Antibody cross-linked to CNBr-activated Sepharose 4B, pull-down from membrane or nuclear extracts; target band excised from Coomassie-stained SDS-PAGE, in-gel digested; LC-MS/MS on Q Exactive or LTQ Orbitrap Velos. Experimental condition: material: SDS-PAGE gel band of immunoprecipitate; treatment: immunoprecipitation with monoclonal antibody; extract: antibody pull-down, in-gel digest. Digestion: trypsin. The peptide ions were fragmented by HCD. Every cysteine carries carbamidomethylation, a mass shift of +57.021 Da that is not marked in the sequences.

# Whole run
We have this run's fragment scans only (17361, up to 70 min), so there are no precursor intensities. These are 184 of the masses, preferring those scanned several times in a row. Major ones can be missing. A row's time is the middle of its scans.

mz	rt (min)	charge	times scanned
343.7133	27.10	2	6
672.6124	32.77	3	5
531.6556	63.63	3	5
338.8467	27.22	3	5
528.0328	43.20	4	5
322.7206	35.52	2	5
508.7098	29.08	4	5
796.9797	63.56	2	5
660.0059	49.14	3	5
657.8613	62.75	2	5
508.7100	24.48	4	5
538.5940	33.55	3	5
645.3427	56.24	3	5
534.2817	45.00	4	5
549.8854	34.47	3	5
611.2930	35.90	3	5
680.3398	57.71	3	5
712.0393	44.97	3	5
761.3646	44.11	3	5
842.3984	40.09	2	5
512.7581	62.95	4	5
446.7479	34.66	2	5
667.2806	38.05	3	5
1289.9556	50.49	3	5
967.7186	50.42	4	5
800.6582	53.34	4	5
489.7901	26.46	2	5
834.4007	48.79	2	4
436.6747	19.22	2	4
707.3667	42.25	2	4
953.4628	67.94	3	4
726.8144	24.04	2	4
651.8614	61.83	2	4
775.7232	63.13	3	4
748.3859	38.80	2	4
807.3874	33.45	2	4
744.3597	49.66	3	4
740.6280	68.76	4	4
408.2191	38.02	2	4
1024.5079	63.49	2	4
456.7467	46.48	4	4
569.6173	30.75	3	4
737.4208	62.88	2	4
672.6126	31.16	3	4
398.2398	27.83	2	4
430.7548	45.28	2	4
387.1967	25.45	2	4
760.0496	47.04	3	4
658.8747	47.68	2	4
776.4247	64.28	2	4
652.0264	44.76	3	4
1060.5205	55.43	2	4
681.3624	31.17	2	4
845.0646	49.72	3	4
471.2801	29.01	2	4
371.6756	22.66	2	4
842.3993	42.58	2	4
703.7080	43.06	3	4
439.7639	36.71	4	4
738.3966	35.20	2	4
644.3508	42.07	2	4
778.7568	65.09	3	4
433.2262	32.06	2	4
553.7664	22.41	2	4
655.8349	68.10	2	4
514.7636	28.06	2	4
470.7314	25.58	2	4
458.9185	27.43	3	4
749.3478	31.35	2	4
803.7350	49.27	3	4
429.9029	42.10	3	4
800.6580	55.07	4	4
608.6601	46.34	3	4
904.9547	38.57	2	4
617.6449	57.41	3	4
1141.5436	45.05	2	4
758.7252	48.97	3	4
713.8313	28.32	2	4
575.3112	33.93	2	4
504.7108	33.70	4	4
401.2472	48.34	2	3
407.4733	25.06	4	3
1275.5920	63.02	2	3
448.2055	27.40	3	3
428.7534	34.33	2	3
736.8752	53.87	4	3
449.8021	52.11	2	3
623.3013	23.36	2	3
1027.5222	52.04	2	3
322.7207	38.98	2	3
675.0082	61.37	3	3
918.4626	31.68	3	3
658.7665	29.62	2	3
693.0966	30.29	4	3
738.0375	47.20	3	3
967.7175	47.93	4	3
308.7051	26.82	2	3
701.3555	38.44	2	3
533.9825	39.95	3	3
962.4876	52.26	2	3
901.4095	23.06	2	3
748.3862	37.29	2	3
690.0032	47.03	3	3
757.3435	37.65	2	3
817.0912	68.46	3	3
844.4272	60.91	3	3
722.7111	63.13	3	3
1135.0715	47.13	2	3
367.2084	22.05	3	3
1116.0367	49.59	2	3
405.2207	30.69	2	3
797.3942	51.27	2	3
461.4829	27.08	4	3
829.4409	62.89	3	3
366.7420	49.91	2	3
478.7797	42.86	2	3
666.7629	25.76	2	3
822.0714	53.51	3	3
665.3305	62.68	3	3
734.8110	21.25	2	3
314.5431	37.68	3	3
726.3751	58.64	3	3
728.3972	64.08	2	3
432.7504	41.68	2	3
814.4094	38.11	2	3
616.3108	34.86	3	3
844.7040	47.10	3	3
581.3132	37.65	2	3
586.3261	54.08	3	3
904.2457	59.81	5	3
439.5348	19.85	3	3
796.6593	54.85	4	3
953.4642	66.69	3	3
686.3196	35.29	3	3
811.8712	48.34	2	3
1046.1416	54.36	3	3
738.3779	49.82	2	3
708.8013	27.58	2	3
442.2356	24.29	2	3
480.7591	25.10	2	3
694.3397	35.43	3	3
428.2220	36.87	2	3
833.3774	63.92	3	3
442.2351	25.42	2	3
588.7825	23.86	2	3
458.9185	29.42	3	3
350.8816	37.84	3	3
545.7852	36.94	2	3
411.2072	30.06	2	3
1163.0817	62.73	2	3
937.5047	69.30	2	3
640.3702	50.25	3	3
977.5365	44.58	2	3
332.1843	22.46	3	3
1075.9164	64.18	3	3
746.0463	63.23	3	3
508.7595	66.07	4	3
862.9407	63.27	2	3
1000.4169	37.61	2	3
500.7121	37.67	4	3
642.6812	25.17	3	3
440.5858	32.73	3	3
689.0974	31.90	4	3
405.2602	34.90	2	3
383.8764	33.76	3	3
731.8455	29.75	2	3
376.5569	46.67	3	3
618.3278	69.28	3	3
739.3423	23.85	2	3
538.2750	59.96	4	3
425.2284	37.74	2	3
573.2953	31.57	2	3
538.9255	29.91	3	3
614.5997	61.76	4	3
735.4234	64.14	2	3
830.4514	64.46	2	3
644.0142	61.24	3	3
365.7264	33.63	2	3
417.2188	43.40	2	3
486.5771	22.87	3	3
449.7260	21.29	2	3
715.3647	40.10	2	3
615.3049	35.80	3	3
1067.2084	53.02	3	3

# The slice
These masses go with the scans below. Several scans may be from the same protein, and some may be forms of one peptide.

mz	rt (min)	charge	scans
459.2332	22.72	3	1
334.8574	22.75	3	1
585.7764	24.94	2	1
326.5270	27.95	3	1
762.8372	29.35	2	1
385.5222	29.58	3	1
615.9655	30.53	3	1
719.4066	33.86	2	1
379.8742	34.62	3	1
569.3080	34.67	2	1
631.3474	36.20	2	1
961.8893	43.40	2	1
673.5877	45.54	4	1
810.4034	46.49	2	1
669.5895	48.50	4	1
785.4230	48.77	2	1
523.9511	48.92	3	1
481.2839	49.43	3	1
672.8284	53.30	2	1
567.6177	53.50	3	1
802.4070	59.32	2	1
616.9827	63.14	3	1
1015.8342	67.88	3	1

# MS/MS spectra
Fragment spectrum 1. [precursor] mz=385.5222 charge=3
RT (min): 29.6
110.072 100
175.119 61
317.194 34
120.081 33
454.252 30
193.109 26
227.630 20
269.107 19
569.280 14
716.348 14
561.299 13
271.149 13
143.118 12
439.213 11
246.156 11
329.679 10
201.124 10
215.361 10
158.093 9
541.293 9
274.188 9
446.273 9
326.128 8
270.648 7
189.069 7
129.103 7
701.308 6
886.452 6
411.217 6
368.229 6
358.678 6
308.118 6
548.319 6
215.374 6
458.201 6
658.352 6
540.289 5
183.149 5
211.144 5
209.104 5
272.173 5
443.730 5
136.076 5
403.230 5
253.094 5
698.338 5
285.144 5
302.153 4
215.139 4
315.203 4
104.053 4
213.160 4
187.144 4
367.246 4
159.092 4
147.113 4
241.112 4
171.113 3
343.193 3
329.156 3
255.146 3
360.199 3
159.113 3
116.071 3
Peaks accounted for: immonium H at 110.072, y1 at 175.119, y3 at 317.194, immonium F at 120.081, y4 at 454.252, y4²⁺ at 227.630, b2 at 269.107, y5 at 569.280, y6 at 716.348, GL-CO internal at 143.118, b4 at 439.213, y2 at 246.156, y1-NH3 at 158.093, b3 at 326.128, MG internal at 189.069, b6 at 701.308, y8 at 886.452, a4 at 411.217, y6²⁺ at 358.678, b3-H2O at 308.118, HA internal at 209.104, y8²⁺ at 443.730, DH internal at 253.094, y6-H2O at 698.338, y5²⁺ at 285.144, MGL internal at 302.153, immonium M at 104.053, a2 at 241.112, GL internal at 171.113
Peptide candidates:
1. HMGLFDHAAR 99%
From: Isocitrate dehydrogenase [NAD] subunit alpha, mitochondrial (IDH3A, P50213, Homo sapiens)

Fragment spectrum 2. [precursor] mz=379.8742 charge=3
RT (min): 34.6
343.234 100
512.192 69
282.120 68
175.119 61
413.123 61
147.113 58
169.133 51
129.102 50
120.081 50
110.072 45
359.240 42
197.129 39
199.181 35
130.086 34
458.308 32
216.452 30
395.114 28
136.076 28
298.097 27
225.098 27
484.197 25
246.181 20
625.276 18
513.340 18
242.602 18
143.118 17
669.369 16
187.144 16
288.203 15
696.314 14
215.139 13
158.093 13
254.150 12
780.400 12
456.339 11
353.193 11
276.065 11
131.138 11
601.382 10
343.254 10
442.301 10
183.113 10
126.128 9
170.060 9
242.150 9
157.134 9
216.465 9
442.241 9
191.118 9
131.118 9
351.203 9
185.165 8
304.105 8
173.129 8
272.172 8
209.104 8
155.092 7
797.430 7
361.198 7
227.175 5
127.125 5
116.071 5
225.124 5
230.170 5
Peaks accounted for: y3 at 343.234, b4 at 512.192, b3 at 413.123, y1 at 147.113, y1-H2O at 129.102, immonium H at 110.072, y1-NH3 at 130.086, b3-H2O at 395.114, b2 at 298.097, a4 at 484.197, y2 at 246.181, b5 at 625.276, y5 at 513.340, b6 at 696.314, y4 at 442.301
Peptide candidates:
1. HCDVLAVPVK 99%
From: Zinc finger CCHC domain-containing protein 3 (ZCCHC3, Q9NUD5, Homo sapiens)

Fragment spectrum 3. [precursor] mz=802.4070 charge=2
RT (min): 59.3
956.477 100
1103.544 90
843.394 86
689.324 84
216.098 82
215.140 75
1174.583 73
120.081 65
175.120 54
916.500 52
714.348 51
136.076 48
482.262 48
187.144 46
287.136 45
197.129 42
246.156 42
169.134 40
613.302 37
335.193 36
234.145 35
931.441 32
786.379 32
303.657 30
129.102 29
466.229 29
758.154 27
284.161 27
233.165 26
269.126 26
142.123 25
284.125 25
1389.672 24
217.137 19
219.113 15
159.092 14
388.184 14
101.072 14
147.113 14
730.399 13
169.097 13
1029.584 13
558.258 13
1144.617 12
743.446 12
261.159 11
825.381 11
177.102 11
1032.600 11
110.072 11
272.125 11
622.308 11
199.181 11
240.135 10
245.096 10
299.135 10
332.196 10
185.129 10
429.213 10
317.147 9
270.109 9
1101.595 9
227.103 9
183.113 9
Peaks accounted for: y8 at 956.477, y9 at 1103.544, y7 at 843.394, SQ internal at 216.098, b2 at 215.140, y10 at 1174.583, immonium F at 120.081, y6 at 714.348, y4 at 482.262, a2 at 187.144, SQA internal at 287.136, b2-H2O at 197.129, y5 at 613.302, y3 at 335.193, y2 at 234.145, y1-H2O at 129.102, b3-H2O at 284.161, FI-CO internal at 233.165, SQA-H2O internal at 269.126, y12 at 1389.672, AF internal at 219.113, TSQA internal at 388.184, immonium Q at 101.072, y1 at 147.113, FI internal at 261.159, y7-H2O at 825.381, TSQ-H2O internal at 299.135, AFI internal at 332.196, TSQ internal at 317.147
Peptide candidates:
1. LTSQAFIETMFTSK 99%
From: Xaa-Pro aminopeptidase 3 (XPNPEP3, Q9NQH7, Homo sapiens)

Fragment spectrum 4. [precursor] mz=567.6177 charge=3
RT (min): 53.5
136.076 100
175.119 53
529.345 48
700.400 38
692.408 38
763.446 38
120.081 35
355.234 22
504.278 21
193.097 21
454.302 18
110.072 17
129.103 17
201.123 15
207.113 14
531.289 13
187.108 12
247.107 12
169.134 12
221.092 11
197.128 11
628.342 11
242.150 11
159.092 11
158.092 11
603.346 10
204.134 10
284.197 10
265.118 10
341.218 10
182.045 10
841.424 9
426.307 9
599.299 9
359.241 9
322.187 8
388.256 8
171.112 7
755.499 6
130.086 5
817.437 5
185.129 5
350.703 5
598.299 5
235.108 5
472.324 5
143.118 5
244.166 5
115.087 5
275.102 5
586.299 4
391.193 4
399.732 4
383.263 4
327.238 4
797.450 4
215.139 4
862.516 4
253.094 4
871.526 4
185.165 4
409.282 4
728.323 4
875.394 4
Peaks accounted for: immonium Y at 136.076, y1 at 175.119, y5 at 529.345, y6 at 692.408, y7 at 763.446, GLLA internal at 355.234, a2 at 193.097, b2 at 221.092, y1-NH3 at 158.092, GLL internal at 284.197, y3 at 359.241, y4 at 472.324, y8 at 862.516
Peptide candidates:
1. GYGCAGVSSVAYGLLAR 99%
From: Glutaryl-CoA dehydrogenase, mitochondrial (GCDH, Q92947, Homo sapiens)

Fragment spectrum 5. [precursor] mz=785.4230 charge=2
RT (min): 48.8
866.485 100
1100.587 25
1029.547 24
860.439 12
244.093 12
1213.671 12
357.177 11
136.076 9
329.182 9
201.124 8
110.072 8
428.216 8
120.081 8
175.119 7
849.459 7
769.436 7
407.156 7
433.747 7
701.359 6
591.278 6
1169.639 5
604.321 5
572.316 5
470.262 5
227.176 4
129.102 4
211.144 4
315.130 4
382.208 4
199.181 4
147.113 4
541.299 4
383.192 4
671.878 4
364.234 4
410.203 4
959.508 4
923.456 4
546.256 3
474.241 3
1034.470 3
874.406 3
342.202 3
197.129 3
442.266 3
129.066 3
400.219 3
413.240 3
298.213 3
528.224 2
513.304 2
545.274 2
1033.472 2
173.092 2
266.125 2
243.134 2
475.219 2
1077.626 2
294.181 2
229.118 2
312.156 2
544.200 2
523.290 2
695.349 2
Peaks accounted for: y9 at 866.485, y11 at 1100.587, y10 at 1029.547, b3 at 244.093, y12 at 1213.671, b4 at 357.177, immonium Y at 136.076, a4 at 329.182, DI-CO internal at 201.124, y1 at 175.119, y9-NH3 at 849.459, y8 at 769.436, y9²⁺ at 433.747, b5 at 470.262, IL internal at 227.176, IL-CO internal at 199.181, b6 at 541.299, y5 at 474.241, DIL internal at 342.202, PV internal at 197.129, a5 at 442.266, b2 at 129.066, ADIL internal at 413.240, ILA internal at 298.213, a6 at 513.304, PPV internal at 294.181, DI internal at 229.118, b6-H2O at 523.290
Peptide candidates:
1. GADILAYPPVVAGGNR 99%
From: Xaa-Pro aminopeptidase 3 (XPNPEP3, Q9NQH7, Homo sapiens)

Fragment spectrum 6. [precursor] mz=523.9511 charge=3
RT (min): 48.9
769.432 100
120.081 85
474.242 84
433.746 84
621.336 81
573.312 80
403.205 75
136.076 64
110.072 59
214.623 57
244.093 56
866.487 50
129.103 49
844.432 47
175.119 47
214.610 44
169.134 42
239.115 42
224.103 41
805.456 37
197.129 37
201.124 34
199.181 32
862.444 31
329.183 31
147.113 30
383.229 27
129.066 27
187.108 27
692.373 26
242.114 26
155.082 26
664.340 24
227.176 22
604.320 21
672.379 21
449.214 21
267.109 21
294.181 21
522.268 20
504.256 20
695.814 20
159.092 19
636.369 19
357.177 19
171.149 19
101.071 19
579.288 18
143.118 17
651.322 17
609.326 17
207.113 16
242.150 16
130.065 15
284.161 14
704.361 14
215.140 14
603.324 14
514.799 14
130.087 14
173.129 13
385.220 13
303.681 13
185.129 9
Same neutral mass as scan 5, in a different charge state and at about the same time. The peaks in common include scan 5's b2, b3, b4, y1, y5, y8, y9 and y9²⁺.
Peaks accounted for: y8 at 769.432, y5 at 474.242, y9²⁺ at 433.746, y6 at 573.312, y4 at 403.205, immonium Y at 136.076, b3 at 244.093, y9 at 866.487, y1 at 175.119, a4 at 329.183, b2 at 129.066, y7 at 672.379, PPV internal at 294.181, b4 at 357.177, a2 at 101.071, b7 at 704.361, y8²⁺ at 385.220
Peptide candidates:
1. GADILAYPPVVAGGNR 99%
From: Xaa-Pro aminopeptidase 3 (XPNPEP3, Q9NQH7, Homo sapiens)

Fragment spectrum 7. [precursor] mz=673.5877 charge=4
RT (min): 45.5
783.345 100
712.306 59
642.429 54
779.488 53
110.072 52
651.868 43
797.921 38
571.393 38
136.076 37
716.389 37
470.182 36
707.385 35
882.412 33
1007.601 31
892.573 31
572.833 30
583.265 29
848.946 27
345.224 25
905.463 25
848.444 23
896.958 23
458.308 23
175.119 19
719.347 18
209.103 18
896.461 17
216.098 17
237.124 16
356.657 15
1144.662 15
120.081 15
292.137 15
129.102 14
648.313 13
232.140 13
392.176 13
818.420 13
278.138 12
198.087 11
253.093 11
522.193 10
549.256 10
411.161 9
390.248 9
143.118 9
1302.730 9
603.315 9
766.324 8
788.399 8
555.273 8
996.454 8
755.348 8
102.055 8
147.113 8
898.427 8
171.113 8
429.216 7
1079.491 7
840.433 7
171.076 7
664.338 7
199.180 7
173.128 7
Peaks accounted for: b7 at 783.345, b6 at 712.306, y6 at 642.429, y7 at 779.488, immonium H at 110.072, y12²⁺ at 651.868, y14²⁺ at 797.921, y5 at 571.393, immonium Y at 136.076, y13²⁺ at 716.389, b4 at 470.182, y13-H2O²⁺ at 707.385, b8 at 882.412, y9 at 1007.601, y8 at 892.573, y10²⁺ at 572.833, b5 at 583.265, y15²⁺+i at 848.946, y3 at 345.224, y16²⁺ at 905.463, y15²⁺ at 848.444, y16-NH3²⁺ at 896.958, y4 at 458.308, y1 at 175.119, b7-CH4SO at 719.347, b2 at 209.103, y16-H2O²⁺ at 896.461, NT internal at 216.098, b6²⁺ at 356.657, y10 at 1144.662, b5²⁺ at 292.137, b6-CH4SO at 648.313, y2 at 232.140, b7²⁺ at 392.176, b8-CH4SO at 818.420, NT-H2O internal at 198.087, HD internal at 253.093, b10²⁺ at 549.256, GTHD internal at 411.161, y7²⁺ at 390.248, AV-CO internal at 143.118, y12 at 1302.730, b7-NH3 at 766.324, a5 at 555.273, b9 at 996.454, a7 at 755.348, immonium E at 102.055, AV internal at 171.113, b10-H2O at 1079.491
Peptide candidates:
1. HAM[+15.9949]NLEAVNTYEGTHDIHALILGR 99%
From: Glutaryl-CoA dehydrogenase, mitochondrial (GCDH, Q92947, Homo sapiens)

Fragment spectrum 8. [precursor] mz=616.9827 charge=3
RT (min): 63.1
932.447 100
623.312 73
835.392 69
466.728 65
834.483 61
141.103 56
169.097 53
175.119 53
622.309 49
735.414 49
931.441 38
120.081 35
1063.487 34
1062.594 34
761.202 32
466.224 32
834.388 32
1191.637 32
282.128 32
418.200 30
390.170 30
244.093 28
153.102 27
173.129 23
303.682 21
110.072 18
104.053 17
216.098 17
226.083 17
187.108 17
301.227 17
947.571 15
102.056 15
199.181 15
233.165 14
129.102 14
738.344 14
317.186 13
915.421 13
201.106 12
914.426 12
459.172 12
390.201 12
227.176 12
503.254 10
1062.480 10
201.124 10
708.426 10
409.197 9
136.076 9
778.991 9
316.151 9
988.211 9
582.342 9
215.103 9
Peaks accounted for: y6 at 834.483, y1 at 175.119, y5 at 735.414, y8 at 1062.594, y9 at 1191.637, b2 at 244.093, a2 at 216.098, b2-H2O at 226.083, y7 at 947.571, immonium E at 102.056, DVED internal at 459.172, TVD internal at 316.151
Peptide candidates:
1. NETVDVEDIVTW[+31.9898]LKR 85%
2. other 15%
From: Zinc finger CCHC domain-containing protein 3 (ZCCHC3, Q9NUD5, Homo sapiens)

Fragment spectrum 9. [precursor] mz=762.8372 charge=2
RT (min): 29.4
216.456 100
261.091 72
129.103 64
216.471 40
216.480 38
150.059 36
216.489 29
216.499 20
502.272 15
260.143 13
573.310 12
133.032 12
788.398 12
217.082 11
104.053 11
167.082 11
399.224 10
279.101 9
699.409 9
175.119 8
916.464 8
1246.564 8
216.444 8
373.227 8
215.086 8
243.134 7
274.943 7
Peaks accounted for: y2-H2O at 261.091, y1 at 150.059, b4 at 502.272, b2 at 260.143, b5 at 573.310, b7 at 788.398, immonium M at 104.053, y2 at 279.101, b8 at 916.464, b11 at 1246.564, b3 at 373.227
Peptide candidates:
1. MKLEASQQNSEEM 99%
From: B-cell CLL/lymphoma 7 protein family member A (BCL7A, Q4VC05, Homo sapiens)

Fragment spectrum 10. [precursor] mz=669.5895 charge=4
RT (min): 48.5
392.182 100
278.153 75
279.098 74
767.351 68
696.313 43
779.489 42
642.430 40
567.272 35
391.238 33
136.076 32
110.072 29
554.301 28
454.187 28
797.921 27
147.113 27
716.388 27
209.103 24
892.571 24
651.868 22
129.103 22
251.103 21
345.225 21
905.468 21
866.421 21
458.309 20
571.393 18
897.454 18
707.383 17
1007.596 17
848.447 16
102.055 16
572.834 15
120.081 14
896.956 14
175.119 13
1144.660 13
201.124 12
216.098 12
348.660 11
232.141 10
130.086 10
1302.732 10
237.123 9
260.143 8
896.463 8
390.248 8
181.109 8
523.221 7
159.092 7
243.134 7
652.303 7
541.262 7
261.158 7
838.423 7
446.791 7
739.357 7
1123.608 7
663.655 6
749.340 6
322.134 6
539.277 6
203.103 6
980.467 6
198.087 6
Compared with scan 7, this peptide measures about 15.99 Da lighter. Shared peaks include that scan's y10, y10²⁺, y12, y12²⁺, y13²⁺, y14²⁺, y15²⁺ and y16²⁺. Shifted by that mass, divided by the ion's charge: that scan's b4 to 454.187, b5 to 567.272, b6 to 696.313, b6²⁺ to 348.660, b7 to 767.351.
Peaks accounted for: b7 at 767.351, b6 at 696.313, y7 at 779.489, y6 at 642.430, b5 at 567.272, immonium Y at 136.076, immonium H at 110.072, b4 at 454.187, y14²⁺ at 797.921, y13²⁺ at 716.388, b2 at 209.103, y8 at 892.571, y12²⁺ at 651.868, y3 at 345.225, y16²⁺ at 905.468, b8 at 866.421, y4 at 458.309, y5 at 571.393, y16-NH3²⁺+i at 897.454, y13-H2O²⁺ at 707.383, y9 at 1007.596, y15²⁺ at 848.447, immonium E at 102.055, y10²⁺ at 572.834, y16-NH3²⁺ at 896.956, y1 at 175.119, y10 at 1144.660, NT internal at 216.098, b6²⁺ at 348.660, y2 at 232.141, y12 at 1302.732, y16-H2O²⁺ at 896.463, y7²⁺ at 390.248, a2 at 181.109, LE internal at 243.134, b10²⁺ at 541.262, a8 at 838.423, y8²⁺ at 446.791, a7 at 739.357, b7-H2O at 749.340, b3-H2O at 322.134, a5 at 539.277, b9 at 980.467, NT-H2O internal at 198.087
Peptide candidates:
1. HAMNLEAVNTYEGTHDIHALILGR 99%
From: Glutaryl-CoA dehydrogenase, mitochondrial (GCDH, Q92947, Homo sapiens)

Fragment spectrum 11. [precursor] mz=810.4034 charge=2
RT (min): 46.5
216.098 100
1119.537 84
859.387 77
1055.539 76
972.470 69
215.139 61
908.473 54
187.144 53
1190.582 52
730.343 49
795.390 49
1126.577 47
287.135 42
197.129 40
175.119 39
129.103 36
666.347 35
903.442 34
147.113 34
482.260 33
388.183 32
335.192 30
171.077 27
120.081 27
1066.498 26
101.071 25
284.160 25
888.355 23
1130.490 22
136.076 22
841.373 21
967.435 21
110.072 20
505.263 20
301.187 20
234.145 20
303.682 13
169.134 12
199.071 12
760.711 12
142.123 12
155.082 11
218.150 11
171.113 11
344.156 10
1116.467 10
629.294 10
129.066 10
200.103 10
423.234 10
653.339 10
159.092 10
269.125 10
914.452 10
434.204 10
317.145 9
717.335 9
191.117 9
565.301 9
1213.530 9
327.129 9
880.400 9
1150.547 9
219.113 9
Against scan 3, this peptide measures about 15.99 Da heavier. Shared peaks include scan 3's b2, y1, y2, y3 and y4. Moved by the same mass: scan 3's y5 to 629.294, y6 to 730.343, y7 to 859.387, y8 to 972.470, y9 to 1119.537.
Peaks accounted for: y9 at 1119.537, y7 at 859.387, y9-CH4SO at 1055.539, y8 at 972.470, b2 at 215.139, y8-CH4SO at 908.473, a2 at 187.144, y10 at 1190.582, y6 at 730.343, y7-CH4SO at 795.390, y10-CH4SO at 1126.577, SQA internal at 287.135, b2-H2O at 197.129, y1-H2O at 129.103, y6-CH4SO at 666.347, y1 at 147.113, y4 at 482.260, TSQA internal at 388.183, y3 at 335.192, immonium F at 120.081, immonium Q at 101.071, b3-H2O at 284.160, y7-H2O at 841.373, y2 at 234.145, y5 at 629.294, SQA-H2O internal at 269.125, SQAF internal at 434.204, TSQ internal at 317.145, y5-CH4SO at 565.301
Peptide candidates:
1. LTSQAFIETM[+15.9949]FTSK 99%
From: Xaa-Pro aminopeptidase 3 (XPNPEP3, Q9NQH7, Homo sapiens)

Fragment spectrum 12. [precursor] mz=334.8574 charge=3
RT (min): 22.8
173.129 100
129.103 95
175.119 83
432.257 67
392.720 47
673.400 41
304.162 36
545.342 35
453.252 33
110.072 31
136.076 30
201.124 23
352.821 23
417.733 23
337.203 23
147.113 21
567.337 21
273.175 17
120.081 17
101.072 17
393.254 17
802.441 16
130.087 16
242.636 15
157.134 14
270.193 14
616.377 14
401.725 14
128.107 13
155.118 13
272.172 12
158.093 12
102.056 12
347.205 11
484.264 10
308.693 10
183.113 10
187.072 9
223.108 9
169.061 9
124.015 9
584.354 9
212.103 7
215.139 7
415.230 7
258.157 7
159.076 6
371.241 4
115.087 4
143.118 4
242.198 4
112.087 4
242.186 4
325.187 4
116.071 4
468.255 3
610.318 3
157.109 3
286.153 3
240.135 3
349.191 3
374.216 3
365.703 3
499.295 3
Peaks accounted for: a2 at 173.129, y1 at 175.119, y3 at 432.257, y7-H2O²⁺ at 392.720, y6 at 673.400, y2 at 304.162, y4 at 545.342, b2 at 201.124, y6²⁺ at 337.203, y4²⁺ at 273.175, y7 at 802.441, y5 at 616.377, y7²⁺ at 401.725, y1-NH3 at 158.093, immonium E at 102.056, y5²⁺ at 308.693, b2-H2O at 183.113, EG internal at 187.072, EG-H2O internal at 169.061, y3-NH3 at 415.230, EG-CO internal at 159.076, immonium R-NH3 at 112.087, LK internal at 242.186, y1-H2O at 157.109, y2-H2O at 286.153
Peptide candidates:
1. TVEGALKER 99%
From: MICOS complex subunit MIC60 (IMMT, Q16891, Homo sapiens)

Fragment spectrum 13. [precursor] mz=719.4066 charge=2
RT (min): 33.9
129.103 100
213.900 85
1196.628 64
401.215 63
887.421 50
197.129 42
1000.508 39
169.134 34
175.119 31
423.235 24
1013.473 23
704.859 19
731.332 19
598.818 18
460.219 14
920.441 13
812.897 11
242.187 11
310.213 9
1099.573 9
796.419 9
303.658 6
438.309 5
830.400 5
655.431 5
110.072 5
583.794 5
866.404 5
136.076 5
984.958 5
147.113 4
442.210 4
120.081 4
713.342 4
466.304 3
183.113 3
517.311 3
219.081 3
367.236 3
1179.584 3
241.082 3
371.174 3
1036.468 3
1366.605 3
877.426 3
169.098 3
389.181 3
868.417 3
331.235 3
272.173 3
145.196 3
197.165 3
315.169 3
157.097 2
Peaks accounted for: y11 at 1196.628, y3 at 401.215, y8 at 887.421, y9 at 1000.508, y1 at 175.119, y6 at 731.332, y11²⁺ at 598.818, b2 at 242.187, PVI internal at 310.213, y10 at 1099.573, b4 at 438.309, y7 at 830.400, PVIGV internal at 466.304, PVIG internal at 367.236, VNT internal at 315.169
Peptide candidates:
1. LKPVIGVNTDPER 99%
From: NAD kinase 2, mitochondrial (NADK2, Q4G0N4, Homo sapiens)

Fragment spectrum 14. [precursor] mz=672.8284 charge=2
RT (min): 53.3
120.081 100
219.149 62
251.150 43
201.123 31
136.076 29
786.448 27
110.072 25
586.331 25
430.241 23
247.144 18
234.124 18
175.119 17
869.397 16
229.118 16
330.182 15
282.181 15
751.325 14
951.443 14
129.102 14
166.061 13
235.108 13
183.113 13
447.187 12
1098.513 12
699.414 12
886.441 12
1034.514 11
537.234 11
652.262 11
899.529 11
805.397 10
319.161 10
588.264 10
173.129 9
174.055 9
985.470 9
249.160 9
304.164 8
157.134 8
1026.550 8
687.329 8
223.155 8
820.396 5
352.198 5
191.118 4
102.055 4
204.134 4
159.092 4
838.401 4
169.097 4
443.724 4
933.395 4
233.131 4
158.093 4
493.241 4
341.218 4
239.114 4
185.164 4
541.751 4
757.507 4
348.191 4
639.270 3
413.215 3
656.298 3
Peaks accounted for: no ion series assigned
Peptide candidates: not identified

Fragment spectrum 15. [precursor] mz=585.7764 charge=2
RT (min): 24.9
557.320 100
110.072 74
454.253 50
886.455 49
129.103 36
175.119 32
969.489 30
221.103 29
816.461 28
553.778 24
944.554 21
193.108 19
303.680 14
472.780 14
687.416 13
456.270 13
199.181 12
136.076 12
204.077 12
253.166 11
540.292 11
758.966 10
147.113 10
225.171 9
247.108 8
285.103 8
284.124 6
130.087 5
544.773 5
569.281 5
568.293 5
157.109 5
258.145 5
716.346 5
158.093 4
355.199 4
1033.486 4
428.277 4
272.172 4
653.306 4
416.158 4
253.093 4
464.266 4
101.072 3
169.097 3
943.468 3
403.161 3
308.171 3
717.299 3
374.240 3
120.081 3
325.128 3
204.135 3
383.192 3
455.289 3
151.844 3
Compared with scan 1, the neutral mass is about 15.99 Da heavier. The peaks in common include scan 1's y1, y4, y5, y6 and y8. Moved by the same mass: scan 1's b2 to 285.103, b6 to 717.299.
Peaks accounted for: immonium H at 110.072, y4 at 454.253, y8 at 886.455, y1 at 175.119, y9-CH4SO at 969.489, b2-CH4SO at 221.103, prec-CH4SO²⁺ at 553.778, b2 at 285.103, y5 at 569.281, y1-H2O at 157.109, y6 at 716.346, y1-NH3 at 158.093, y9 at 1033.486, b6-CH4SO at 653.306, b6 at 717.299, immonium F at 120.081
Peptide candidates:
1. HM[+15.9949]GLFDHAAR 99%
From: Isocitrate dehydrogenase [NAD] subunit alpha, mitochondrial (IDH3A, P50213, Homo sapiens)

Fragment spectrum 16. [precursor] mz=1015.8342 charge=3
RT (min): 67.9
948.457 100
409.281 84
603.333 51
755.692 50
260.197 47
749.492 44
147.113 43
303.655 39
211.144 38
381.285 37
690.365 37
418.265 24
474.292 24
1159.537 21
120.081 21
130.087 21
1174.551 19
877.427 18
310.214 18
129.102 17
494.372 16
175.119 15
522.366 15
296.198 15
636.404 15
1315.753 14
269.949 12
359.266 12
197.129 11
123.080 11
Peaks accounted for: no ion series assigned
Peptide candidates: unknown

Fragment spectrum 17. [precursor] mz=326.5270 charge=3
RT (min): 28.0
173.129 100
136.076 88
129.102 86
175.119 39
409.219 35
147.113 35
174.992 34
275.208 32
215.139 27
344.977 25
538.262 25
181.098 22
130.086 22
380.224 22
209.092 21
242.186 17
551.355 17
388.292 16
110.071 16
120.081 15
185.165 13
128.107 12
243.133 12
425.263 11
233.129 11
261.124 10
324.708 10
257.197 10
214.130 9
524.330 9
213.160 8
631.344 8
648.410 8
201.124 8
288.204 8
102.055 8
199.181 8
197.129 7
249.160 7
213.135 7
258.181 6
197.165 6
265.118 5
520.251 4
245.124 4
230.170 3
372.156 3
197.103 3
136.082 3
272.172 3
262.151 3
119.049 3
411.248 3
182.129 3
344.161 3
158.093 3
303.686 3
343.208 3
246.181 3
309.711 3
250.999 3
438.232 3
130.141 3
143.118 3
Peaks accounted for: a2 at 173.129, immonium Y at 136.076, y1-H2O at 129.102, y1 at 147.113, y2 at 275.208, y1-NH3 at 130.086, y6-H2O²⁺ at 380.224, y4 at 551.355, y3 at 388.292, y5²⁺ at 324.708, y2-H2O at 257.197, y5 at 648.410, b2 at 201.124, immonium E at 102.055, y2-NH3 at 258.181
Peptide candidates:
1. SIEPYLKK 99%
From: Succinate dehydrogenase [ubiquinone] iron-sulfur subunit, mitochondrial (SDHB, P21912, Homo sapiens)

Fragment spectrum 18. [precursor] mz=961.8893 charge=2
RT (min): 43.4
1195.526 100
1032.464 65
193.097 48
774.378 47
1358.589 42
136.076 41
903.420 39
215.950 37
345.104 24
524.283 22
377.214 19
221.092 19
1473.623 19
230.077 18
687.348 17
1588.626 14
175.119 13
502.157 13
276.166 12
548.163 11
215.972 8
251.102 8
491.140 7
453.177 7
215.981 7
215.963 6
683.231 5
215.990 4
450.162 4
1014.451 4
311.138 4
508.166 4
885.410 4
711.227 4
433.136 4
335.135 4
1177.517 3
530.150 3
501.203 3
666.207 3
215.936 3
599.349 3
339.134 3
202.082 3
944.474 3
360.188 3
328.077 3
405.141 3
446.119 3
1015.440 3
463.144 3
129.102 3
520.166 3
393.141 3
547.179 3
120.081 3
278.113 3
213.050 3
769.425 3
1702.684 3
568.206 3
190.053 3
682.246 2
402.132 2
Peaks accounted for: y9 at 1195.526, y8 at 1032.464, a2 at 193.097, y6 at 774.378, y10 at 1358.589, immonium Y at 136.076, y7 at 903.420, NDD internal at 345.104, y4 at 524.283, y3 at 377.214, b2 at 221.092, y11 at 1473.623, ND internal at 230.077, y5 at 687.348, y1 at 175.119, y2 at 276.166, b5-NH3 at 548.163, SY internal at 251.102, b4 at 450.162, y8-H2O at 1014.451, YF internal at 311.138, YNDD internal at 508.166, y7-H2O at 885.410, b6-NH3 at 711.227, b4-NH3 at 433.136, b3 at 335.135, y9-H2O at 1177.517, ND-CO internal at 202.082, y3-NH3 at 360.188, y8-NH3 at 1015.440, YND internal at 393.141, b5-H2O at 547.179, immonium F at 120.081, YN internal at 278.113, y13 at 1702.684
Peptide candidates:
1. GYNDDYYEESYFTTR 99%
From: Emerin (EMD, P50402, Homo sapiens)

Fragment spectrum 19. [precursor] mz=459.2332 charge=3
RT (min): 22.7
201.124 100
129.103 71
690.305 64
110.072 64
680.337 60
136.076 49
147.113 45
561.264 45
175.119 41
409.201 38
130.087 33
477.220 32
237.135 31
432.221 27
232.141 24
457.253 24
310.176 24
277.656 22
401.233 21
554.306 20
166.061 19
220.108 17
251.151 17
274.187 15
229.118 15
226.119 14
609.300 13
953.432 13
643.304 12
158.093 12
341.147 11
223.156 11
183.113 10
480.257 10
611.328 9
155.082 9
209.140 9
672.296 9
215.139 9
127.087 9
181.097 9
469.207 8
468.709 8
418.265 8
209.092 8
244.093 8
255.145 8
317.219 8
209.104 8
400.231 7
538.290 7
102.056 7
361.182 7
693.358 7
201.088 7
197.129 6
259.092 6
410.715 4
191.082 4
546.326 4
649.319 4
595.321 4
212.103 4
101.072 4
Peaks accounted for: y1-H2O at 129.103, immonium H at 110.072, immonium Y at 136.076, y1 at 147.113, y1-NH3 at 130.087, b8²⁺ at 477.220, y2 at 310.176, b2 at 251.151, b8 at 953.432, a2 at 223.156, b8-NH3²⁺+i at 469.207, b8-NH3²⁺ at 468.709, y4 at 538.290, y5-NH3 at 649.319, b5 at 595.321, immonium Q at 101.072
Peptide candidates:
1. HLKTDDQDIYK 99%
From: T-cell surface antigen CD2 (CD2, P06729, Homo sapiens)

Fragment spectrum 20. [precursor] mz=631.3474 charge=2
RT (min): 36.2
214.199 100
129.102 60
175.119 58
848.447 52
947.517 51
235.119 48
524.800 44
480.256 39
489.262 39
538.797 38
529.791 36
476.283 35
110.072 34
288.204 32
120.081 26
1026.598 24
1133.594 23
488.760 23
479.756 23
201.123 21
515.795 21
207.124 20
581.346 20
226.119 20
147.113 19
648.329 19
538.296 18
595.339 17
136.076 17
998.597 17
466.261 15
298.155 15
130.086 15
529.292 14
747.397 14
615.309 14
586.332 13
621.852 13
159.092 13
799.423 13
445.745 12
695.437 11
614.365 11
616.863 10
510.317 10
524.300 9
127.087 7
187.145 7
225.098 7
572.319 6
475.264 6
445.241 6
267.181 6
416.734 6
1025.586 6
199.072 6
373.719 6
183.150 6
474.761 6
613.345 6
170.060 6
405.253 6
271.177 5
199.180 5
Peaks accounted for: y1 at 175.119, y8 at 848.447, y9 at 947.517, y4 at 476.283, y2 at 288.204, y10 at 1133.594, y6 at 648.329, b2-NH3 at 298.155, y7 at 747.397, immonium W at 159.092, b5 at 614.365, y2-NH3 at 271.177
Peptide candidates:
1. KWVTVGDTSLR 99%
From: B-cell CLL/lymphoma 7 protein family member A (BCL7A, Q4VC05, Homo sapiens) (or a close relative)

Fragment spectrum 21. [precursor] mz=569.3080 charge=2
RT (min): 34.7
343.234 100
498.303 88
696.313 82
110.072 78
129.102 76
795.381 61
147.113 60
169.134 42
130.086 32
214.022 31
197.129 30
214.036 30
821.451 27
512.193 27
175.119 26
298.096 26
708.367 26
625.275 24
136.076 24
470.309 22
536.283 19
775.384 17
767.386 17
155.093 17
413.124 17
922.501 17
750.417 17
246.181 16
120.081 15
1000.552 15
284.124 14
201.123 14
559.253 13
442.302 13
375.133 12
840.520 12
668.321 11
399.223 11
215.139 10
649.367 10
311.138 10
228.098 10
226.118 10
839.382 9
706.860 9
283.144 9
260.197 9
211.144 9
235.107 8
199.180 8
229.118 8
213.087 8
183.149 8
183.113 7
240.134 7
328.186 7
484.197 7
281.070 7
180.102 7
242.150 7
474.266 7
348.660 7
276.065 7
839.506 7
The same neutral mass as scan 2, at another charge and at about the same time. The peaks in common include that scan's b3, b4, b5, b6, y1, y2, y3 and y4.
Peaks accounted for: y3 at 343.234, b6 at 696.313, immonium H at 110.072, y1-H2O at 129.102, b7 at 795.381, y1 at 147.113, VP-CO internal at 169.134, y1-NH3 at 130.086, VP internal at 197.129, b4 at 512.193, b2 at 298.096, b5 at 625.275, a7 at 767.386, b3 at 413.124, y2 at 246.181, y9 at 1000.552, y4 at 442.302, CDV internal at 375.133, y8 at 840.520, a6 at 668.321, DVLA internal at 399.223, DVL internal at 328.186, a4 at 484.197, b6²⁺ at 348.660, CD internal at 276.065
Peptide candidates:
1. HCDVLAVPVK 99%
From: Zinc finger CCHC domain-containing protein 3 (ZCCHC3, Q9NUD5, Homo sapiens)

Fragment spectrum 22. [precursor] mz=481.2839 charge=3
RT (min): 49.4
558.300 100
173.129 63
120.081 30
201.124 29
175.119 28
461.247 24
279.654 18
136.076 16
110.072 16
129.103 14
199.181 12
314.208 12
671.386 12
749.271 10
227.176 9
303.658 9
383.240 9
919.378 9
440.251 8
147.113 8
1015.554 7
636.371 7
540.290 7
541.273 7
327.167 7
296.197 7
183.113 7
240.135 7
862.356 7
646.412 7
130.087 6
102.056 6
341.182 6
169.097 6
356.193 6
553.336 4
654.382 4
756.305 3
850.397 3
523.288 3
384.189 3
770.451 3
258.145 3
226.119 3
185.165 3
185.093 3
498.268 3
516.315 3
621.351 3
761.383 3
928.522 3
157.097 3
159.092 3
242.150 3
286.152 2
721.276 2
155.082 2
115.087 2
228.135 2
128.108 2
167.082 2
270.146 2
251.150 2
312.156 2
Peaks accounted for: y5 at 558.300, a2 at 173.129, b2 at 201.124, y1 at 175.119, y4 at 461.247, y5²⁺ at 279.654, IL-CO internal at 199.181, b3 at 314.208, y6 at 671.386, IL internal at 227.176, y10 at 1015.554, y5-H2O at 540.290, y5-NH3 at 541.273, b3-H2O at 296.197, b2-H2O at 183.113, LSG-H2O internal at 240.135, b6-H2O at 553.336, b7-H2O at 654.382, PSAQ internal at 384.189, y7 at 770.451, LSG internal at 258.145, PS internal at 185.093, y9 at 928.522, PS-CO internal at 157.097, y2-NH3 at 286.152, PS-H2O internal at 167.082
Peptide candidates:
1. SILLSGTVLPSAQR 80%
2. SIILSGTVLPSAQR 20%
Leucine and isoleucine cannot be told apart here.
From: Galectin-9 (LGALS9, O00182, Homo sapiens) (or a close relative)

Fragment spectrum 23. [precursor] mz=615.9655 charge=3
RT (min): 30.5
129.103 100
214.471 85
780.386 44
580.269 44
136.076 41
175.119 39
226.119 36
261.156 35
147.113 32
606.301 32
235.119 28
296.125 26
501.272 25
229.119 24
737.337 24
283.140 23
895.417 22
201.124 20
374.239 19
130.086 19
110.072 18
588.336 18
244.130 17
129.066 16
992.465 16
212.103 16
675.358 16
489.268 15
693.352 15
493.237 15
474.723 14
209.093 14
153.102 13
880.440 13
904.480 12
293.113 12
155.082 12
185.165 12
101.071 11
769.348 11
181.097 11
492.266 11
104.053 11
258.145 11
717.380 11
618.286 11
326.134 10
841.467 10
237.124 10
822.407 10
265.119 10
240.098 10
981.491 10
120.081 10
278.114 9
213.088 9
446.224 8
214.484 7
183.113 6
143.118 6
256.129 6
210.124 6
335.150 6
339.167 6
Peaks accounted for: y1-H2O at 129.103, immonium Y at 136.076, b5-H2O²⁺ at 226.119, y2 at 261.156, y1 at 147.113, b6 at 606.301, b7 at 737.337, y3 at 374.239, y1-NH3 at 130.086, immonium H at 110.072, y5 at 588.336, y2-NH3 at 244.130, b2 at 129.066, y4 at 489.268, b9-H2O²⁺ at 474.723, y7 at 880.440, a2 at 101.071, immonium M at 104.053, y6 at 717.380, y8 at 981.491
Peptide candidates:
1. AGDKPHMQTYEVDLNK 99%
From: Succinate dehydrogenase [ubiquinone] iron-sulfur subunit, mitochondrial (SDHB, P21912, Homo sapiens)

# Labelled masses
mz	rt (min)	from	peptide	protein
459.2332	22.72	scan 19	HLKTDDQDIYK	CD2
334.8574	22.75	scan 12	TVEGALKER	IMMT
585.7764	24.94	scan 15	HM[+15.9949]GLFDHAAR	IDH3A
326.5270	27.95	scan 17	SIEPYLKK	SDHB
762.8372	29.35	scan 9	MKLEASQQNSEEM	BCL7A
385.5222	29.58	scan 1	HMGLFDHAAR	IDH3A
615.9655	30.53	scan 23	AGDKPHMQTYEVDLNK	SDHB
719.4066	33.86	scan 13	LKPVIGVNTDPER	NADK2
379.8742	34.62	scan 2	HCDVLAVPVK	ZCCHC3
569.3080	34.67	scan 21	HCDVLAVPVK	ZCCHC3
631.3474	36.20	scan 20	KWVTVGDTSLR	BCL7A (or a close relative)
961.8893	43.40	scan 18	GYNDDYYEESYFTTR	EMD
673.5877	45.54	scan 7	HAM[+15.9949]NLEAVNTYEGTHDIHALILGR	GCDH
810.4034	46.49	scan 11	LTSQAFIETM[+15.9949]FTSK	XPNPEP3
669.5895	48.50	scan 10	HAMNLEAVNTYEGTHDIHALILGR	GCDH
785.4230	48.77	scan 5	GADILAYPPVVAGGNR	XPNPEP3
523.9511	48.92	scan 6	GADILAYPPVVAGGNR	XPNPEP3
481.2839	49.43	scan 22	SILLSGTVLPSAQR (I or L uncertain)	LGALS9 (or a close relative)
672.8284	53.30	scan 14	unlabelled	-
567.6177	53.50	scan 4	GYGCAGVSSVAYGLLAR	GCDH
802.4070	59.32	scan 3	LTSQAFIETMFTSK	XPNPEP3
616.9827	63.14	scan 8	NETVDVEDIVTW[+31.9898]LKR	ZCCHC3
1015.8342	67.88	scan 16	unlabelled	-

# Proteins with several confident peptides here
- Scans 2, 8 and 21: 2 peptides of Zinc finger CCHC domain-containing protein 3 (ZCCHC3, Q9NUD5, Homo sapiens). These scans cover residues 261-285 of its 403 residues.
- Scans 3, 5, 6 and 11: 2 peptides of Xaa-Pro aminopeptidase 3 (XPNPEP3, Q9NQH7, Homo sapiens). These scans cover residues 261-274 and 294-309 of its 507 residues.
- Scans 4, 7 and 10: 2 peptides of Glutaryl-CoA dehydrogenase, mitochondrial (GCDH, Q92947, Homo sapiens). These scans cover residues 112-128 and 403-426 of its 438 residues.
- Scans 9 and 20: 2 peptides of B-cell CLL/lymphoma 7 protein family member A (BCL7A, Q4VC05, Homo sapiens). These scans cover residues 34-44 and 198-210 of its 210 residues. 1 of the peptides could also come from a close relative.
- Scans 17 and 23: 2 peptides of Succinate dehydrogenase [ubiquinone] iron-sulfur subunit, mitochondrial (SDHB, P21912, Homo sapiens). These scans cover residues 52-67 and 152-159 of its 280 residues.